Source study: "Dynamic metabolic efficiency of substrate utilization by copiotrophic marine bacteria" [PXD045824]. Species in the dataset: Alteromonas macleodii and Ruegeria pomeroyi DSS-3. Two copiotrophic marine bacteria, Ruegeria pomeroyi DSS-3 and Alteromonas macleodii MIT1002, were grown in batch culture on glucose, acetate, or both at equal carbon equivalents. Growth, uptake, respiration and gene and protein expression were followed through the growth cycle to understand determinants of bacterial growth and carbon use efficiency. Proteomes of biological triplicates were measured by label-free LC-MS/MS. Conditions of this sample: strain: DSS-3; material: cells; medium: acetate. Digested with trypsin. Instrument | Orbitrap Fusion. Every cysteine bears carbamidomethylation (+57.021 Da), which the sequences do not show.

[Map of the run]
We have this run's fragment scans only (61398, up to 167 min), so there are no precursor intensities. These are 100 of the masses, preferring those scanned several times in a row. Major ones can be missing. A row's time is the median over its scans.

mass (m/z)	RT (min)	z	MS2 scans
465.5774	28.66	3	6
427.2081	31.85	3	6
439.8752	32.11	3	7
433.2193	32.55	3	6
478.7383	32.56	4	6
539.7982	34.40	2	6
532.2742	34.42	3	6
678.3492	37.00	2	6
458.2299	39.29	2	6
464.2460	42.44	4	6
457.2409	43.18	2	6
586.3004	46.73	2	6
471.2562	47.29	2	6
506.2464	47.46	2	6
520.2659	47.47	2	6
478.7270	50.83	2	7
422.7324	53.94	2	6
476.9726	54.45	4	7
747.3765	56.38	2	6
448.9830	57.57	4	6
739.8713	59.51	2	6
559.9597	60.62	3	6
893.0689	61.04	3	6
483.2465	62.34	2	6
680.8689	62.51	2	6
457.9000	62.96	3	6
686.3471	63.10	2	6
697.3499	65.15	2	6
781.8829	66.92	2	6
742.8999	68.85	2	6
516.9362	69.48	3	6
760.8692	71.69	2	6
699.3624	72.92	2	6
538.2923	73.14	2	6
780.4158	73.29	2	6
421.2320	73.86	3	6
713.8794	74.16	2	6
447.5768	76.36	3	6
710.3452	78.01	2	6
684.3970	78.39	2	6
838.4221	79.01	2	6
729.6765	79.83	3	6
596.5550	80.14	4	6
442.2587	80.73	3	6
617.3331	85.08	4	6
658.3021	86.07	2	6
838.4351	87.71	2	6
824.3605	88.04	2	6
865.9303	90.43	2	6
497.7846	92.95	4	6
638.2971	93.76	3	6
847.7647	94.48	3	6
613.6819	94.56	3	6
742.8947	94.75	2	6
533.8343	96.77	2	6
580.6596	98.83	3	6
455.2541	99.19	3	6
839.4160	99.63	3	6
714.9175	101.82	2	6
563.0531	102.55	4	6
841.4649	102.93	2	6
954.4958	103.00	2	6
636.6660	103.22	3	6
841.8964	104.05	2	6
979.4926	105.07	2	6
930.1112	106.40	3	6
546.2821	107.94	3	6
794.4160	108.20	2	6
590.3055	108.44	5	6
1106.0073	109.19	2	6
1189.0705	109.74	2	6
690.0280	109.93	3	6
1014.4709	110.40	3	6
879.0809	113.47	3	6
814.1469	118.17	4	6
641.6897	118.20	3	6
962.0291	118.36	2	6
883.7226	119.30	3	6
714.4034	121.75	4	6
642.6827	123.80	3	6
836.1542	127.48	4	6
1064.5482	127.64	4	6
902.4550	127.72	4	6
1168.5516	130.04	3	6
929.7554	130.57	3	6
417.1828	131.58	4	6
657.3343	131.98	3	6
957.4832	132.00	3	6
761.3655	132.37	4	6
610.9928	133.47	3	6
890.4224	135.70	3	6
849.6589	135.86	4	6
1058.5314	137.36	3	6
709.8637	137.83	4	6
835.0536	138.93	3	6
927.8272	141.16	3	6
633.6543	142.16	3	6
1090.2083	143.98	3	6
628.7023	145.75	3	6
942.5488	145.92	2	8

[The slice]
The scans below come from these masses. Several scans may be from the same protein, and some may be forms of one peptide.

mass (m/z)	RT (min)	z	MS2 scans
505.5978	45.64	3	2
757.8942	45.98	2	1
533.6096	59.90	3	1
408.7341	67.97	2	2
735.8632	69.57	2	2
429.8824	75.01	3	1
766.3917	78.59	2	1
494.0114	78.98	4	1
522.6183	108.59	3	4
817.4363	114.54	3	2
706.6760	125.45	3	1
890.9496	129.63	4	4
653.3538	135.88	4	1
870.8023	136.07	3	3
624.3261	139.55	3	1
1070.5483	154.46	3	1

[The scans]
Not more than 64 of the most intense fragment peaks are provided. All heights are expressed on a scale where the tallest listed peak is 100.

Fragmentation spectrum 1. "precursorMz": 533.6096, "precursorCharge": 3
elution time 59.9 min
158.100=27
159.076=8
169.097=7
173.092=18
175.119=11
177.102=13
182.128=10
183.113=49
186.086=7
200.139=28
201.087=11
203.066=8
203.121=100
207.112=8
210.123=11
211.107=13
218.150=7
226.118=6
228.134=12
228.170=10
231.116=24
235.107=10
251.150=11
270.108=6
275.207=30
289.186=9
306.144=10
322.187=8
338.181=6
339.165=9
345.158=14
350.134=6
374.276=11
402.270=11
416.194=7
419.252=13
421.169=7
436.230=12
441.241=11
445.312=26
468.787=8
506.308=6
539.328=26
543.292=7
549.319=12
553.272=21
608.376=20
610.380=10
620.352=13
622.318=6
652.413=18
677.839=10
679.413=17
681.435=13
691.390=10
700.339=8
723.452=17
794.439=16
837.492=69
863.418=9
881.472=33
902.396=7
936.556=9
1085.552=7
Best match: QVQGTGFSDAYAVKK
Assignment confidence: 0.99
Other possibilities: none
Source protein: Lipoprotein, putative (SPO2738, Q5LPW1)
What each peak is: 275.207 -> y2 | 374.276 -> y3 | 445.312 -> y4 | 608.376 -> y5 | 679.413 -> y6 | 794.439 -> y7 | 881.472 -> y8 | 441.241 -> y8^2+ | 1085.552 -> y10 | 622.318 -> y12^2+ | 228.134 -> b2 | 677.839 -> y13-NH3^2+ | 210.123 -> b2-H2O | 211.107 -> b2-NH3 | 338.181 -> b3-H2O | 339.165 -> b3-NH3 | 553.272 -> b6-H2O | 700.339 -> b7-H2O | 902.396 -> b9-H2O | 200.139 -> a2 | 306.144 -> int TGF | 350.134 -> int FSD | 421.169 -> int FSDA

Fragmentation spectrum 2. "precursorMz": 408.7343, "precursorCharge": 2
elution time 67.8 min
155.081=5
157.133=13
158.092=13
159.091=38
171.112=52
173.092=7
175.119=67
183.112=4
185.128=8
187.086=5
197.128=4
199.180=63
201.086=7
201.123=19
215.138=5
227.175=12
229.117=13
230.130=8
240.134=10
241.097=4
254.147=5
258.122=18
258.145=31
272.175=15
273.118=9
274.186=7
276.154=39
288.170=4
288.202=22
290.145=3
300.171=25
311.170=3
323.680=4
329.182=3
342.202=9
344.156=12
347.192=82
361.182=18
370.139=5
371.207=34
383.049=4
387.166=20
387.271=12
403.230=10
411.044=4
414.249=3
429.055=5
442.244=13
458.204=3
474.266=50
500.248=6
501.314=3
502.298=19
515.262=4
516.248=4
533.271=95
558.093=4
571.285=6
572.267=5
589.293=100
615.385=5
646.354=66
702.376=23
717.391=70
Best match: VAIWAEK
Assignment confidence: 0.95
Other possibilities: none
Source protein: Putative pterin-4-alpha-carbinolamine dehydratase (SPO3733, Q5LM31)
What each peak is: 276.154 -> y2 | 347.192 -> y3 | 533.271 -> y4 | 646.354 -> y5 | 323.680 -> y5^2+ | 717.391 -> y6 | 171.112 -> b2 | 258.145 -> y2-H2O | 329.182 -> y3-H2O | 515.262 -> y4-H2O | 516.248 -> y4-NH3 | 371.207 -> int AIW | 387.166 -> int WAE | 442.244 -> int AIWA | 500.248 -> int IWAE | 159.091 -> W immonium

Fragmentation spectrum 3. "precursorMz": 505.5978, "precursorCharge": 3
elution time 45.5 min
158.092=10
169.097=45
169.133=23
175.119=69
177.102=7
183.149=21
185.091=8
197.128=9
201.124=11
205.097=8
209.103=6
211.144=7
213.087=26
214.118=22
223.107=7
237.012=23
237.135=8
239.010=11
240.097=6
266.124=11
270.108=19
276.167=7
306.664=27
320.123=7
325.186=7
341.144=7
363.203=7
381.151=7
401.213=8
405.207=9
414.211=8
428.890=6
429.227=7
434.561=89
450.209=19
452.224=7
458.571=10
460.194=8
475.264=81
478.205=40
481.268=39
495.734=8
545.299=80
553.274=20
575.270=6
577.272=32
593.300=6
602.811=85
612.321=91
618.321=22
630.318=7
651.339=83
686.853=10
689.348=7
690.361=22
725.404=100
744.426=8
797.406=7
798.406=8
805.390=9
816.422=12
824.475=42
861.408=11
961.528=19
Best match: AAAPDGAHVLHGSGVR
Assignment confidence: 0.99
Other possibilities: none
Source protein: Ser/Thr protein phosphatase family protein (SPO0289, Q5LX73)
What each peak is: 175.119 -> y1 | 475.264 -> y5 | 612.321 -> y6 | 306.664 -> y6^2+ | 725.404 -> y7 | 363.203 -> y7^2+ | 824.475 -> y8 | 961.528 -> y9 | 481.268 -> y9^2+ | 545.299 -> y11^2+ | 602.811 -> y12^2+ | 651.339 -> y13^2+ | 434.561 -> y13^3+ | 686.853 -> y14^2+ | 214.118 -> b3 | 158.092 -> y1-NH3 | 401.213 -> y4-NH3 | 169.097 -> int AP | 185.091 -> int PD-CO | 209.103 -> int AH | 213.087 -> int PD | 237.135 -> int HV | 266.124 -> int GAH | 270.108 -> int PDG | 341.144 -> int APDG | 381.151 -> int DGAH | 478.205 -> int PDGAH | 577.272 -> int PDGAHV

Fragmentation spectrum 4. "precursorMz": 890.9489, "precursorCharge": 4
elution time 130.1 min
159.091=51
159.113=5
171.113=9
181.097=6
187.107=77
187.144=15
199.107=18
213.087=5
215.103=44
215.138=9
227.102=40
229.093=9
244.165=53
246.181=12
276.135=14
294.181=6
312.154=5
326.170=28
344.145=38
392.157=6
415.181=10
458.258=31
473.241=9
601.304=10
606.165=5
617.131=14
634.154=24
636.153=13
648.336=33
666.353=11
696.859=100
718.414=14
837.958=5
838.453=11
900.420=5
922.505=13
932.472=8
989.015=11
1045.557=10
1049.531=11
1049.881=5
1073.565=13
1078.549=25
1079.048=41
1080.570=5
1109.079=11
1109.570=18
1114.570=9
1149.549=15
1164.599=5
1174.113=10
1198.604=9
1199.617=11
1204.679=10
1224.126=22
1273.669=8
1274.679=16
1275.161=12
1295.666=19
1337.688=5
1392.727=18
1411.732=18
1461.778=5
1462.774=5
Best match: DVEAPEVFQVTEAGLWDGRPSLGGVWVAHPDVK
Assignment confidence: 0.90
Other possibilities: none
Source protein: Lipoprotein, putative (SPO2738, Q5LPW1)
What each peak is: 246.181 -> y2 | 458.258 -> y4 | 666.353 -> y6 | 1164.599 -> y11 | 1461.778 -> y14 | 837.958 -> y16^2+ | 1073.565 -> y20^2+ | 1109.079 -> y21^2+ | 1224.126 -> y23^2+ | 1273.669 -> y24^2+ | 1337.688 -> y25^2+ | 1049.531 -> y29^3+ | 215.103 -> b2 | 344.145 -> b3 | 415.181 -> b4 | 648.336 -> y6-H2O | 187.107 -> a2 | 312.154 -> int PDV | 326.170 -> int PEV | 473.241 -> int PEVF | 159.091 -> W immonium | 838.453 -> y16^2+ isotope | 1462.774 -> y14 isotope

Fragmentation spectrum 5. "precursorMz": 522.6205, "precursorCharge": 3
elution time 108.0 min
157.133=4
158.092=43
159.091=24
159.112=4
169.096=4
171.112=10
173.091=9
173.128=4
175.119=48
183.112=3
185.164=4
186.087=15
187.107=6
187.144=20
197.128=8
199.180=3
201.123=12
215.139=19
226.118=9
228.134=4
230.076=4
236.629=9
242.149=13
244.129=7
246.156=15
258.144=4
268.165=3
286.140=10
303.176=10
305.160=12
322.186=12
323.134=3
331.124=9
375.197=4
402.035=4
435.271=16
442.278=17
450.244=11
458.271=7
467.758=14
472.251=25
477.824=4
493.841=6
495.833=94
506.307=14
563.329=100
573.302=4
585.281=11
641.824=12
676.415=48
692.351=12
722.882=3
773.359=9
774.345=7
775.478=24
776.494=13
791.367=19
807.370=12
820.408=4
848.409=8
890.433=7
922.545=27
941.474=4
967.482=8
Best match: NATNDKFVIGALFR
Assignment confidence: 0.99
Other possibilities: none
Source protein: Lipoprotein, putative (SPO2738, Q5LPW1)
What each peak is: 175.119 -> y1 | 322.186 -> y2 | 435.271 -> y3 | 506.307 -> y4 | 563.329 -> y5 | 676.415 -> y6 | 775.478 -> y7 | 922.545 -> y8 | 186.087 -> b2 | 791.367 -> b7 | 890.433 -> b8 | 305.160 -> y2-NH3 | 773.359 -> b7-H2O | 774.345 -> b7-NH3 | 158.092 -> a2 | 171.112 -> int IG | 173.091 -> int AT | 230.076 -> int ND | 242.149 -> int IGA | 244.129 -> int DK | 331.124 -> int TND

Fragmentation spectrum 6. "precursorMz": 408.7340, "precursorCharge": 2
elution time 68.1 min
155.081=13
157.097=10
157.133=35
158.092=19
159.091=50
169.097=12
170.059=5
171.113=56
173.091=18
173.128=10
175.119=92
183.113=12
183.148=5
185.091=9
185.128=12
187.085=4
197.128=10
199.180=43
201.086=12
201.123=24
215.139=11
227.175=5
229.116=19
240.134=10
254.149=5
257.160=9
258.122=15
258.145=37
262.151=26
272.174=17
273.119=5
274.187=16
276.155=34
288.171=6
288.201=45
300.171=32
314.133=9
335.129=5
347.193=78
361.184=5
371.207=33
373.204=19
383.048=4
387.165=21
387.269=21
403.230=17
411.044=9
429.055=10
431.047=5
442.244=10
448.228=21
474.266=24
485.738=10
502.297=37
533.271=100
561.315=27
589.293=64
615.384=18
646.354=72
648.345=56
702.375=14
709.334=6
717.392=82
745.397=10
Same precursor as scan 2 and at about the same time. Recurring here: scan 2's b2, y2, y3, y4, y5 and y6.
Best match: VAIWAEK
Assignment confidence: 0.99
Other possibilities: none
Source protein: Putative pterin-4-alpha-carbinolamine dehydratase (SPO3733, Q5LM31)
What each peak is: 276.155 -> y2 | 347.193 -> y3 | 533.271 -> y4 | 646.354 -> y5 | 717.392 -> y6 | 171.113 -> b2 | 258.145 -> y2-H2O | 371.207 -> int AIW | 387.165 -> int WAE | 442.244 -> int AIWA | 159.091 -> W immonium

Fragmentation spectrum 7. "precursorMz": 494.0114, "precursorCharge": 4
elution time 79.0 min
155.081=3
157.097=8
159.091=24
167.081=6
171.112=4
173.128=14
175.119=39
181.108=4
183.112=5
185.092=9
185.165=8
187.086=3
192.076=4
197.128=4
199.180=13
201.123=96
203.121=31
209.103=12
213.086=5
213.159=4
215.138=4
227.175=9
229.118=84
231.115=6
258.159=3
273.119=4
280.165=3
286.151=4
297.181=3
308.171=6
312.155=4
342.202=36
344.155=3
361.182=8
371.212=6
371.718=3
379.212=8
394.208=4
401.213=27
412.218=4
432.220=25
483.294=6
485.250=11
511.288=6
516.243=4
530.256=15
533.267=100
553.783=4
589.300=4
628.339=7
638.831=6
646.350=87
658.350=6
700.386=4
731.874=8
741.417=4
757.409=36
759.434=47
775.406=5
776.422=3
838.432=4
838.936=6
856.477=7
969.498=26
Best match: PSLGGVWVAHPDVKEPER
Assignment confidence: 0.99
Other possibilities: none
Source protein: Lipoprotein, putative (SPO2738, Q5LPW1)
What each peak is: 175.119 -> y1 | 401.213 -> y3 | 530.256 -> y4 | 658.350 -> y5 | 379.212 -> y6^2+ | 969.498 -> y8 | 485.250 -> y8^2+ | 553.783 -> y9^2+ | 589.300 -> y10^2+ | 638.831 -> y11^2+ | 731.874 -> y12^2+ | 838.432 -> y15^2+ | 185.092 -> b2 | 412.218 -> b5 | 511.288 -> b6 | 286.151 -> y2-H2O | 167.081 -> b2-H2O | 280.165 -> b3-H2O | 394.208 -> b5-H2O | 157.097 -> a2 | 483.294 -> a6 | 308.171 -> int VAH | 312.155 -> int PDV | 159.091 -> W immonium | 838.936 -> y15^2+ isotope

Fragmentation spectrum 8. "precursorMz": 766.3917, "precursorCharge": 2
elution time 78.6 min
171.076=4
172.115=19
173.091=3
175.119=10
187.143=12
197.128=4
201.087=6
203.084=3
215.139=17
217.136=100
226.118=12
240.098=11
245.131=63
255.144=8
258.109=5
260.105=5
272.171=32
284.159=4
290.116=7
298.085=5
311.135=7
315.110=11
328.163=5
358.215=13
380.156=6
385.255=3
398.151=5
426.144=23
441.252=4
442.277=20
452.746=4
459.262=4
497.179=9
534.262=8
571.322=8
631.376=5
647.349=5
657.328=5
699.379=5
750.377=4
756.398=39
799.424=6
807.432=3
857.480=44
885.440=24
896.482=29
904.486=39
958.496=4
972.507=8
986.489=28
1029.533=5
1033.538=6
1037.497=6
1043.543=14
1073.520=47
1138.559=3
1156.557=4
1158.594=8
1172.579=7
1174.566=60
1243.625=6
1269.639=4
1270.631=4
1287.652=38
Best match: MILTSTEGQEGLPR
Assignment confidence: 0.99
Other possibilities: none
Source protein: Cyclopropane-fatty-acyl-phospholipid synthase (cfa, Q5LS52)
What each peak is: 175.119 -> y1 | 272.171 -> y2 | 385.255 -> y3 | 442.277 -> y4 | 571.322 -> y5 | 699.379 -> y6 | 756.398 -> y7 | 885.440 -> y8 | 986.489 -> y9 | 1073.520 -> y10 | 1174.566 -> y11 | 1287.652 -> y12 | 245.131 -> b2 | 358.215 -> b3 | 459.262 -> b4 | 255.144 -> y2-NH3 | 1156.557 -> y11-H2O | 1269.639 -> y12-H2O | 1270.631 -> y12-NH3 | 441.252 -> b4-H2O | 217.136 -> a2 | 187.143 -> int LT-CO | 197.128 -> int LT-H2O | 215.139 -> int LT | 240.098 -> int QE-H2O | 258.109 -> int QE

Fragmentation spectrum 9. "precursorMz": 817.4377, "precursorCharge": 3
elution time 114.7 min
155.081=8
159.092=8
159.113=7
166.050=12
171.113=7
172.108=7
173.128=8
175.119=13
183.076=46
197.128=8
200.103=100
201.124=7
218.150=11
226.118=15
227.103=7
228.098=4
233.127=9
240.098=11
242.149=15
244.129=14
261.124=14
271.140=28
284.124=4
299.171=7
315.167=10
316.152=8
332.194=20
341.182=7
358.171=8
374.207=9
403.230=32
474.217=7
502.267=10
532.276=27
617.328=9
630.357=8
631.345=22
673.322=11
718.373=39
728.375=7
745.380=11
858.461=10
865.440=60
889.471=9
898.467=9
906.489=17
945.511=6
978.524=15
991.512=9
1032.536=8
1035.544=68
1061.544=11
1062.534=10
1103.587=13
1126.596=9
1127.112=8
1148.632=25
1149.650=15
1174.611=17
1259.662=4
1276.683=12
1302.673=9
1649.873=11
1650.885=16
Best match: AQASSLDKPYIQIGIFSVEANAK
Assignment confidence: 0.99
Other possibilities: none
Source protein: Lipoprotein, putative (SPO2738, Q5LPW1)
What each peak is: 218.150 -> y2 | 332.194 -> y3 | 403.230 -> y4 | 532.276 -> y5 | 631.345 -> y6 | 718.373 -> y7 | 865.440 -> y8 | 978.524 -> y9 | 1035.544 -> y10 | 1148.632 -> y11 | 1276.683 -> y12 | 1649.873 -> y15 | 200.103 -> b2 | 271.140 -> b3 | 358.171 -> b4 | 673.322 -> b7 | 898.467 -> b9 | 1174.611 -> b11 | 1302.673 -> b12 | 201.124 -> y2-NH3 | 315.167 -> y3-NH3 | 1259.662 -> y12-NH3 | 183.076 -> b2-NH3 | 728.375 -> b14-NH3^2+ | 858.461 -> b16-NH3^2+ | 172.108 -> a2 | 171.113 -> int IG | 233.127 -> int PY-CO | 242.149 -> int IQ | 244.129 -> int DK | 261.124 -> int PY | 299.171 -> int QIG | 316.152 -> int SLD | 341.182 -> int DKP | 374.207 -> int PYI | 502.267 -> int PYIQ | 1650.885 -> y15 isotope

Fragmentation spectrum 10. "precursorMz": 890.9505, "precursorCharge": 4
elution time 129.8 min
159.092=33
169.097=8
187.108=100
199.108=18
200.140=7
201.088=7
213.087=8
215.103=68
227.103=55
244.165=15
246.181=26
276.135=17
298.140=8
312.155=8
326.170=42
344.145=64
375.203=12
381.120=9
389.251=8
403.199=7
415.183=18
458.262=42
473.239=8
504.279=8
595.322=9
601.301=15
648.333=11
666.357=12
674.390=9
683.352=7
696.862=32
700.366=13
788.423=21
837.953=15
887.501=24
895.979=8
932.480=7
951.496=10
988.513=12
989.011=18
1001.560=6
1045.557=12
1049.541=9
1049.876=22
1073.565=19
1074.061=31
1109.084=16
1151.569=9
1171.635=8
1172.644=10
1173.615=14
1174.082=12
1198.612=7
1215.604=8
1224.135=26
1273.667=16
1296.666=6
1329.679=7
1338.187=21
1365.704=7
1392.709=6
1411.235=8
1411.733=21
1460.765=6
Same precursor as scan 4 and at about the same time. The peaks in common include scan 4's y4, y6, y16^2+, y20^2+, y21^2+, y23^2+, y24^2+ and y29^3+.
Best match: DVEAPEVFQVTEAGLWDGRPSLGGVWVAHPDVK
Assignment confidence: 0.99
Other possibilities: none
Source protein: Lipoprotein, putative (SPO2738, Q5LPW1)
What each peak is: 246.181 -> y2 | 458.262 -> y4 | 595.322 -> y5 | 666.357 -> y6 | 951.496 -> y8 | 837.953 -> y16^2+ | 988.513 -> y18^2+ | 1073.565 -> y20^2+ | 1109.084 -> y21^2+ | 1173.615 -> y22^2+ | 1224.135 -> y23^2+ | 1273.667 -> y24^2+ | 1411.235 -> y26^2+ | 1460.765 -> y27^2+ | 1049.541 -> y29^3+ | 215.103 -> b2 | 344.145 -> b3 | 415.183 -> b4 | 1215.604 -> b11 | 187.108 -> a2 | 169.097 -> int AP | 199.108 -> int PE-CO | 201.088 -> int EA | 213.087 -> int PD | 227.103 -> int PE | 276.135 -> int FQ | 298.140 -> int EAP | 312.155 -> int PDV | 326.170 -> int PEV | 375.203 -> int VFQ | 473.239 -> int PEVF | 601.301 -> int PEVFQ | 700.366 -> int PEVFQV | 159.092 -> W immonium | 989.011 -> y18^2+ isotope | 1049.876 -> y29^3+ isotope | 1074.061 -> y20^2+ isotope | 1411.733 -> y26^2+ isotope

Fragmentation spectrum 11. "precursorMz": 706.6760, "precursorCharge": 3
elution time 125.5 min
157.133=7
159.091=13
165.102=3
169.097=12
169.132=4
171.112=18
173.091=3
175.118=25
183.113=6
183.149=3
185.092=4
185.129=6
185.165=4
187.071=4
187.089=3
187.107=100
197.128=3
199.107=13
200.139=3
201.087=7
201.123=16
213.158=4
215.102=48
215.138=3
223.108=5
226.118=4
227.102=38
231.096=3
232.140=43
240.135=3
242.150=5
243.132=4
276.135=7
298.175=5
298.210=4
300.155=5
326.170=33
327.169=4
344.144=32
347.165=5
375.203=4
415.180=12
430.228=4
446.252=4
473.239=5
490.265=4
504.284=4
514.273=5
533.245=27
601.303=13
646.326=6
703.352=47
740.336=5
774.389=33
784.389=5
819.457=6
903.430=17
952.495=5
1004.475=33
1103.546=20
Against scan 4, the neutral mass is about 1442.76 Da lighter. The peaks in common include scan 4's b2, b3 and b4.
Best match: DVEAPEVFQVTEAGLWDGR
Assignment confidence: 0.99
Other possibilities: none
Source protein: Lipoprotein, putative (SPO2738, Q5LPW1)
What each peak is: 175.118 -> y1 | 232.140 -> y2 | 347.165 -> y3 | 533.245 -> y4 | 646.326 -> y5 | 703.352 -> y6 | 774.389 -> y7 | 903.430 -> y8 | 1004.475 -> y9 | 1103.546 -> y10 | 215.102 -> b2 | 344.144 -> b3 | 415.180 -> b4 | 740.336 -> b7 | 187.107 -> a2 | 169.097 -> int AP | 171.112 -> int GL | 173.091 -> int EA-CO | 183.113 -> int VT-H2O | 199.107 -> int PE-CO | 201.087 -> int EA | 201.123 -> int VT | 227.102 -> int PE | 231.096 -> int TE | 242.150 -> int AGL | 276.135 -> int FQ | 300.155 -> int VEA | 326.170 -> int PEV | 375.203 -> int VFQ | 473.239 -> int PEVF | 159.091 -> W immonium

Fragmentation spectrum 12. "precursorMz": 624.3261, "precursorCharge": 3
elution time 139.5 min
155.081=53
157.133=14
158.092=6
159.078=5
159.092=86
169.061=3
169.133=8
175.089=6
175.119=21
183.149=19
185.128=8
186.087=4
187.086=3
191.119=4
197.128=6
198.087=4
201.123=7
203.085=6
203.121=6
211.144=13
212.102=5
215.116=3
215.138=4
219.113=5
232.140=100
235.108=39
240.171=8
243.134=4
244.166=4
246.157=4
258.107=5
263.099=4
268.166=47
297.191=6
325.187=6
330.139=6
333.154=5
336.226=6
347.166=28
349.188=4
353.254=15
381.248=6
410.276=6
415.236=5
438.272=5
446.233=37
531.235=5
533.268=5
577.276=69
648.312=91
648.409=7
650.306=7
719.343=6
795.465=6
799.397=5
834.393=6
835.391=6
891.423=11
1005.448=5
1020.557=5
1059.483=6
Best match: GPLLGPLFANGWAMVDGR
Assignment confidence: 0.99
Other possibilities: none
Source protein: Putative pterin-4-alpha-carbinolamine dehydratase (SPO3733, Q5LM31)
What each peak is: 175.119 -> y1 | 232.140 -> y2 | 347.166 -> y3 | 446.233 -> y4 | 577.276 -> y5 | 648.312 -> y6 | 834.393 -> y7 | 891.423 -> y8 | 1005.448 -> y9 | 155.081 -> b2 | 268.166 -> b3 | 381.248 -> b4 | 438.272 -> b5 | 648.409 -> b7 | 158.092 -> y1-NH3 | 215.116 -> y2-NH3 | 330.139 -> y3-NH3 | 1020.557 -> b11-NH3 | 240.171 -> a3 | 353.254 -> a4 | 410.276 -> a5 | 175.089 -> int AM-CO | 183.149 -> int PL-CO | 186.087 -> int AN | 191.119 -> int FA-CO | 203.085 -> int AM | 211.144 -> int PL | 219.113 -> int FA | 333.154 -> int FAN | 415.236 -> int GPLF | 159.092 -> W immonium

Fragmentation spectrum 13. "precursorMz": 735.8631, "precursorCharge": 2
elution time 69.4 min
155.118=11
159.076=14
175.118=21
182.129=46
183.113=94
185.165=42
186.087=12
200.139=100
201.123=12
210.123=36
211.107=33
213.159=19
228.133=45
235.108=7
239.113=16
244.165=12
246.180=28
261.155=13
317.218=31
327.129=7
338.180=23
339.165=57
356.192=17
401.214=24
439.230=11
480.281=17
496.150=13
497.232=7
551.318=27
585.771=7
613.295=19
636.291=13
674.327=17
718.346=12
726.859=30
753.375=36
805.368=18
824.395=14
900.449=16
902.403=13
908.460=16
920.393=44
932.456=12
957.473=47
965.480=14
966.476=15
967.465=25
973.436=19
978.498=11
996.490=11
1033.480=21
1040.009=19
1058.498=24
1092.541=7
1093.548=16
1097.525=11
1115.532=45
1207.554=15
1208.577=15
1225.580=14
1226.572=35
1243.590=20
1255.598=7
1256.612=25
Compared with scan 1, this peptide measures about 128.10 Da lighter. Recurring here: scan 1's b2. Shifted by that mass: scan 1's y3 to 246.180 (y2 here), y4 to 317.218 (y3 here), y5 to 480.281 (y4 here), y6 to 551.318 (y5 here), y8 to 753.375 (y7 here).
Best match: QVQGTGFSDAYAVK
Assignment confidence: 0.99
Other possibilities: none
Source protein: Lipoprotein, putative (SPO2738, Q5LPW1)
What each peak is: 246.180 -> y2 | 317.218 -> y3 | 480.281 -> y4 | 551.318 -> y5 | 753.375 -> y7 | 900.449 -> y8 | 1115.532 -> y11 | 1243.590 -> y12 | 228.133 -> b2 | 356.192 -> b3 | 718.346 -> b7 | 1097.525 -> y11-H2O | 1225.580 -> y12-H2O | 1226.572 -> y12-NH3 | 613.295 -> y12-H2O^2+ | 210.123 -> b2-H2O | 211.107 -> b2-NH3 | 338.180 -> b3-H2O | 339.165 -> b3-NH3 | 497.232 -> b5-NH3 | 902.403 -> b9-H2O | 973.436 -> b10-H2O | 200.139 -> a2 | 726.859 -> precursor-H2O^2+ | 159.076 -> int GT | 186.087 -> int QG | 235.108 -> int FS
Probable second peptide in the scan: TVTHIDMPMSPSR (2+), giving 175.118 -> y1 | 201.123 -> b2 | 439.230 -> b4 | 674.327 -> y6 | 805.368 -> y7 | 920.393 -> y8 | 1033.480 -> y9

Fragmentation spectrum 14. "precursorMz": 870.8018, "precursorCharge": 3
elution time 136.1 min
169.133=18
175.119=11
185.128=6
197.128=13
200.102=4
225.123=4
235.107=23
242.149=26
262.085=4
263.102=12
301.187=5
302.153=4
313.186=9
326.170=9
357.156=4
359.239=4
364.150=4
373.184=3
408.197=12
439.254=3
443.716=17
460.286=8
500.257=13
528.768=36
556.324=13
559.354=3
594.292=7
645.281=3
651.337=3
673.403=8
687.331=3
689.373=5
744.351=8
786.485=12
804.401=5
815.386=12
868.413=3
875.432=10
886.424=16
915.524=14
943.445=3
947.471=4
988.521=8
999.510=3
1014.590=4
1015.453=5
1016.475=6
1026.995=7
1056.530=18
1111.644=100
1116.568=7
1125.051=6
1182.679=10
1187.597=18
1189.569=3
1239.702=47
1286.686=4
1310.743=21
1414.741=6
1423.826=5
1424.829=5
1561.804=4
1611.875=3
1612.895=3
Best match: IQASSDAAAALGMLAGAPVELNVTALR
Assignment confidence: 0.99
Other possibilities: none
Source protein: Lipoprotein, putative (SPO2738, Q5LPW1)
What each peak is: 175.119 -> y1 | 359.239 -> y3 | 460.286 -> y4 | 559.354 -> y5 | 673.403 -> y6 | 786.485 -> y7 | 915.524 -> y8 | 1014.590 -> y9 | 1111.644 -> y10 | 556.324 -> y10^2+ | 1182.679 -> y11 | 1239.702 -> y12 | 1310.743 -> y13 | 1423.826 -> y14 | 1611.875 -> y16 | 242.149 -> b2 | 313.186 -> b3 | 744.351 -> b8 | 815.386 -> b9 | 886.424 -> b10 | 999.510 -> b11 | 1056.530 -> b12 | 225.123 -> b2-NH3 | 868.413 -> b10-H2O | 169.133 -> int PV-CO | 185.128 -> int AL | 197.128 -> int PV | 200.102 -> int QA | 302.153 -> int LGM | 326.170 -> int PVE | 439.254 -> int PVEL | 1424.829 -> y14 isotope

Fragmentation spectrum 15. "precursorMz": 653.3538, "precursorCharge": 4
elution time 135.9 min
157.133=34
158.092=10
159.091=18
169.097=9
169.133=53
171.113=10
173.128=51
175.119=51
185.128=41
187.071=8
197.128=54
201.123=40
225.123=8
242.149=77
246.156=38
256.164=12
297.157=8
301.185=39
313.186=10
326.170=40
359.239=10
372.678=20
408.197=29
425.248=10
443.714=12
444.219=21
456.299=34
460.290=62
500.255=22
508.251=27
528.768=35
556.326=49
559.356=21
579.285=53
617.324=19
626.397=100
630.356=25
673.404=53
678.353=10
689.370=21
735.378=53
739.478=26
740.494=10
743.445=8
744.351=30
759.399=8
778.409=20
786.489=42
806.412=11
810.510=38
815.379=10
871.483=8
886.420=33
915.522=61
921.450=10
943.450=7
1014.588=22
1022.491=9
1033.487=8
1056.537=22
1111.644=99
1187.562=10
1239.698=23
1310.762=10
The same neutral mass as scan 14, in a different charge state and at about the same time. Recurring here: scan 14's y6, y7, y8, y9, y10, y10^2+, y12 and y13.
Best match: IQASSDAAAALGMLAGAPVELNVTALR
Assignment confidence: 0.99
Other possibilities: none
Source protein: Lipoprotein, putative (SPO2738, Q5LPW1)
What each peak is: 175.119 -> y1 | 359.239 -> y3 | 460.290 -> y4 | 559.356 -> y5 | 673.404 -> y6 | 786.489 -> y7 | 915.522 -> y8 | 1014.588 -> y9 | 1111.644 -> y10 | 556.326 -> y10^2+ | 1239.698 -> y12 | 1310.762 -> y13 | 242.149 -> b2 | 313.186 -> b3 | 744.351 -> b8 | 815.379 -> b9 | 886.420 -> b10 | 1056.537 -> b12 | 1187.562 -> b13 | 158.092 -> y1-NH3 | 225.123 -> b2-NH3 | 256.164 -> int AAL | 297.157 -> int AGAP | 326.170 -> int PVE

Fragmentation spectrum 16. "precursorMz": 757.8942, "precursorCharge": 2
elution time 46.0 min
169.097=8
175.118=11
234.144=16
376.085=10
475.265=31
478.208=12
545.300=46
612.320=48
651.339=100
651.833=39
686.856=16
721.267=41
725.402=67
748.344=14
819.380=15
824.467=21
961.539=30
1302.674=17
Same neutral mass as scan 3, in a different charge state and at about the same time. Recurring here: that scan's y5, y6, y7, y8, y9, y11^2+, y13^2+ and y14^2+.
Best match: AAAPDGAHVLHGSGVR
Assignment confidence: 0.99
Other possibilities: none
Source protein: Ser/Thr protein phosphatase family protein (SPO0289, Q5LX73)
What each peak is: 175.118 -> y1 | 475.265 -> y5 | 612.320 -> y6 | 725.402 -> y7 | 824.467 -> y8 | 961.539 -> y9 | 545.300 -> y11^2+ | 651.339 -> y13^2+ | 686.856 -> y14^2+ | 169.097 -> int AP

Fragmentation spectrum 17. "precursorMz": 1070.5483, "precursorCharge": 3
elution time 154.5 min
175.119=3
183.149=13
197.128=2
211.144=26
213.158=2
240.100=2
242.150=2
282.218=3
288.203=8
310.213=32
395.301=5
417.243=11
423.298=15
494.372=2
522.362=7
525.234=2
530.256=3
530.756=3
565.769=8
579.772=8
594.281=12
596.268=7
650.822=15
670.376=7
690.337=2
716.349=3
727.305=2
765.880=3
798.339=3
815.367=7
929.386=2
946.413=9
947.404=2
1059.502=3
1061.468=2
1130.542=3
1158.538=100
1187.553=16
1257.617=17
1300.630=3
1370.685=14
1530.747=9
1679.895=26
Best match: QGLDQAMAMLAGIMVPLVLVPGNAESADELR
Assignment confidence: 0.99
Other possibilities: none
Source protein: Ser/Thr protein phosphatase family protein (SPO0289, Q5LX73)
What each peak is: 175.119 -> y1 | 288.203 -> y2 | 417.243 -> y3 | 690.337 -> y6 | 1061.468 -> y10 | 1158.538 -> y11 | 579.772 -> y11^2+ | 1257.617 -> y12 | 1370.685 -> y13 | 1679.895 -> y16 | 815.367 -> b8 | 946.413 -> b9 | 1059.502 -> b10 | 1130.542 -> b11 | 1187.553 -> b12 | 1300.630 -> b13 | 1530.747 -> b15 | 525.234 -> b5-NH3 | 596.268 -> b6-NH3 | 727.305 -> b7-NH3 | 798.339 -> b8-NH3 | 929.386 -> b9-NH3 | 183.149 -> int PL-CO | 197.128 -> int VP | 211.144 -> int PL | 213.158 -> int LV | 242.150 -> int LAG | 310.213 -> int VPL | 423.298 -> int PLVL | 522.362 -> int PLVLV

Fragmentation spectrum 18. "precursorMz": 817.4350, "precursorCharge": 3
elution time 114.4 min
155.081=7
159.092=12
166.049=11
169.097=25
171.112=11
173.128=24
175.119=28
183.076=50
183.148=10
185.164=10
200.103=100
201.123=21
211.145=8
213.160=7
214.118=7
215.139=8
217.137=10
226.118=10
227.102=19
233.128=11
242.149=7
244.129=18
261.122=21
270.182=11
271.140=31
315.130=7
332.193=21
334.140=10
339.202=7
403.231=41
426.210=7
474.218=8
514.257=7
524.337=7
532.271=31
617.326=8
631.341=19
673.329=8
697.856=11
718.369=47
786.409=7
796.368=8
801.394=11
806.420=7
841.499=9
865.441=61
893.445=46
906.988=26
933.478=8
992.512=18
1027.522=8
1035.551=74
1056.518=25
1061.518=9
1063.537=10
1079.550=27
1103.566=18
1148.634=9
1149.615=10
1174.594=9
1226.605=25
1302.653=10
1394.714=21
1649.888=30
Same precursor as scan 9 and at about the same time. The peaks in common include that scan's y4, y5, y6, y7, y8, y10, y11 and y15.
Best match: AQASSLDKPYIQIGIFSVEANAK
Assignment confidence: 0.99
Other possibilities: none
Source protein: Lipoprotein, putative (SPO2738, Q5LPW1)
What each peak is: 332.193 -> y3 | 403.231 -> y4 | 532.271 -> y5 | 631.341 -> y6 | 718.369 -> y7 | 865.441 -> y8 | 1035.551 -> y10 | 1148.634 -> y11 | 1649.888 -> y15 | 200.103 -> b2 | 271.140 -> b3 | 1061.518 -> b10 | 1174.594 -> b11 | 1302.653 -> b12 | 201.123 -> y2-NH3 | 514.257 -> y5-H2O | 183.076 -> b2-NH3 | 171.112 -> int IG | 233.128 -> int PY-CO | 242.149 -> int IQ | 244.129 -> int DK | 261.122 -> int PY | 315.130 -> int EAN

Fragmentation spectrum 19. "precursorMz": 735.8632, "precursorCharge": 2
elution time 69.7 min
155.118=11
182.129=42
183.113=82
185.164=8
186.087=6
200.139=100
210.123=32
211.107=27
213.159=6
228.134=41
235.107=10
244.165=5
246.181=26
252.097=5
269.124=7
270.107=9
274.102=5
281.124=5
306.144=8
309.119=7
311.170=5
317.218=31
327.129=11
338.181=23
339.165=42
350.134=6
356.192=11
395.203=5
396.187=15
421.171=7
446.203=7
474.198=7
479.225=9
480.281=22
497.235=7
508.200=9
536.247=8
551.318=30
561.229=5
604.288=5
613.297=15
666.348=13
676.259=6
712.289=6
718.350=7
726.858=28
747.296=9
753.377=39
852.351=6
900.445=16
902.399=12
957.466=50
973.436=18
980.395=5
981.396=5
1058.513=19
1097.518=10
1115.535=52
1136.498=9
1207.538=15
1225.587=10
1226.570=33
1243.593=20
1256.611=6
Same precursor as scan 13 and at about the same time. Recurring here: scan 13's y2, y3, y4, y5, y7, y8, y11 and y12.
Best match: QVQGTGFSDAYAVK
Assignment confidence: 0.99
Other possibilities: none
Source protein: Lipoprotein, putative (SPO2738, Q5LPW1)
What each peak is: 246.181 -> y2 | 317.218 -> y3 | 480.281 -> y4 | 551.318 -> y5 | 666.348 -> y6 | 753.377 -> y7 | 900.445 -> y8 | 957.466 -> y9 | 1058.513 -> y10 | 1115.535 -> y11 | 1243.593 -> y12 | 228.134 -> b2 | 356.192 -> b3 | 718.350 -> b7 | 1097.518 -> y11-H2O | 1225.587 -> y12-H2O | 1226.570 -> y12-NH3 | 613.297 -> y12-H2O^2+ | 210.123 -> b2-H2O | 211.107 -> b2-NH3 | 338.181 -> b3-H2O | 339.165 -> b3-NH3 | 395.203 -> b4-H2O | 396.187 -> b4-NH3 | 497.235 -> b5-NH3 | 902.399 -> b9-H2O | 973.436 -> b10-H2O | 1136.498 -> b11-H2O | 1207.538 -> b12-H2O | 200.139 -> a2 | 726.858 -> precursor-H2O^2+ | 186.087 -> int QG | 235.107 -> int FS | 274.102 -> int SDA | 306.144 -> int TGF | 350.134 -> int FSD | 421.171 -> int FSDA

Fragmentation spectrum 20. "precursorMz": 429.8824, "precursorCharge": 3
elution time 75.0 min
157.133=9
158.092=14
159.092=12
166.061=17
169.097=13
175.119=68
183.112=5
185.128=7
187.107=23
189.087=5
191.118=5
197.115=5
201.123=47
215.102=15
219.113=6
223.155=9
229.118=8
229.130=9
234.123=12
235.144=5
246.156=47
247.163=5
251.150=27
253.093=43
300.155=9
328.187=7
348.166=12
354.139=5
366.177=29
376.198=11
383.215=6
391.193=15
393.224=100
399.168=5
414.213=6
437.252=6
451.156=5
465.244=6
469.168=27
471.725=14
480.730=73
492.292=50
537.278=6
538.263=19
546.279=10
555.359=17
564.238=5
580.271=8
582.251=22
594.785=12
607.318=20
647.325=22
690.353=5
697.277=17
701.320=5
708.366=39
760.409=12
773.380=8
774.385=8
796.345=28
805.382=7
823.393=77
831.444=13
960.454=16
Best match: VDIHDTDVFAR
Assignment confidence: 0.99
Other possibilities: none
Source protein: Cyclopropane-fatty-acyl-phospholipid synthase (cfa, Q5LS52)
What each peak is: 175.119 -> y1 | 246.156 -> y2 | 393.224 -> y3 | 197.115 -> y3^2+ | 492.292 -> y4 | 607.318 -> y5 | 708.366 -> y6 | 823.393 -> y7 | 960.454 -> y8 | 480.730 -> y8^2+ | 594.785 -> y10^2+ | 215.102 -> b2 | 328.187 -> b3 | 465.244 -> b4 | 580.271 -> b5 | 796.345 -> b7 | 158.092 -> y1-NH3 | 229.130 -> y2-NH3 | 376.198 -> y3-NH3 | 690.353 -> y6-H2O | 805.382 -> y7-H2O | 471.725 -> y8-H2O^2+ | 187.107 -> a2 | 437.252 -> a4 | 191.118 -> int FA-CO | 201.123 -> int DI-CO | 219.113 -> int FA | 223.155 -> int IH-CO | 229.118 -> int DI | 251.150 -> int IH | 253.093 -> int HD | 354.139 -> int HDT | 366.177 -> int DIH | 469.168 -> int HDTD
Probable second peptide in the scan: GAVDLALTYHAR (3+), giving 383.215 -> y3 | 546.279 -> y4 | 647.325 -> y5 | 760.409 -> y6 | 831.444 -> y7

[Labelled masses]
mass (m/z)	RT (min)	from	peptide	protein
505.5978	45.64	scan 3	AAAPDGAHVLHGSGVR	Ser/Thr protein phosphatase family protein (Q5LX73)
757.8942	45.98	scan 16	AAAPDGAHVLHGSGVR	Ser/Thr protein phosphatase family protein (Q5LX73)
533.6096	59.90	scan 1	QVQGTGFSDAYAVKK	Lipoprotein, putative (Q5LPW1)
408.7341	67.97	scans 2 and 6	VAIWAEK	SPO3733
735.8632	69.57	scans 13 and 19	QVQGTGFSDAYAVK	Lipoprotein, putative (Q5LPW1)
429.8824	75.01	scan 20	VDIHDTDVFAR	cfa
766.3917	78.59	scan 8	MILTSTEGQEGLPR	cfa
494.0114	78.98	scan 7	PSLGGVWVAHPDVKEPER	Lipoprotein, putative (Q5LPW1)
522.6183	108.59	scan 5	NATNDKFVIGALFR	Lipoprotein, putative (Q5LPW1)
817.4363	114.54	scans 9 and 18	AQASSLDKPYIQIGIFSVEANAK	Lipoprotein, putative (Q5LPW1)
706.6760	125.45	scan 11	DVEAPEVFQVTEAGLWDGR	Lipoprotein, putative (Q5LPW1)
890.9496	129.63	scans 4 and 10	DVEAPEVFQVTEAGLWDGRPSLGGVWVAHPDVK	Lipoprotein, putative (Q5LPW1)
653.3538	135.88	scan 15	IQASSDAAAALGMLAGAPVELNVTALR	Lipoprotein, putative (Q5LPW1)
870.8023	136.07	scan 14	IQASSDAAAALGMLAGAPVELNVTALR	Lipoprotein, putative (Q5LPW1)
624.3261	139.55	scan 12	GPLLGPLFANGWAMVDGR	SPO3733
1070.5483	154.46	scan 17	QGLDQAMAMLAGIMVPLVLVPGNAESADELR	Ser/Thr protein phosphatase family protein (Q5LX73)

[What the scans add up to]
- Scans 1, 4, 5, 7, 9, 10, 11, 13, 14, 15, 18 and 19: 8 peptides of Lipoprotein, putative (SPO2738, Q5LPW1). These scans cover residues 58-94, 99-112, 122-148, 212-234 and 279-293 of its 293 residues.
- Scans 2, 6 and 12: 2 peptides of Putative pterin-4-alpha-carbinolamine dehydratase (SPO3733, Q5LM31). These scans cover residues 11-28 and 50-56 of its 97 residues.
- Scans 3, 16 and 17: 2 peptides of Ser/Thr protein phosphatase family protein (SPO0289, Q5LX73). These scans cover residues 40-86 of its 199 residues.
- Scans 8 and 20: 2 peptides of Cyclopropane-fatty-acyl-phospholipid synthase (cfa, Q5LS52). These scans cover residues 1-14 and 54-64 of its 404 residues.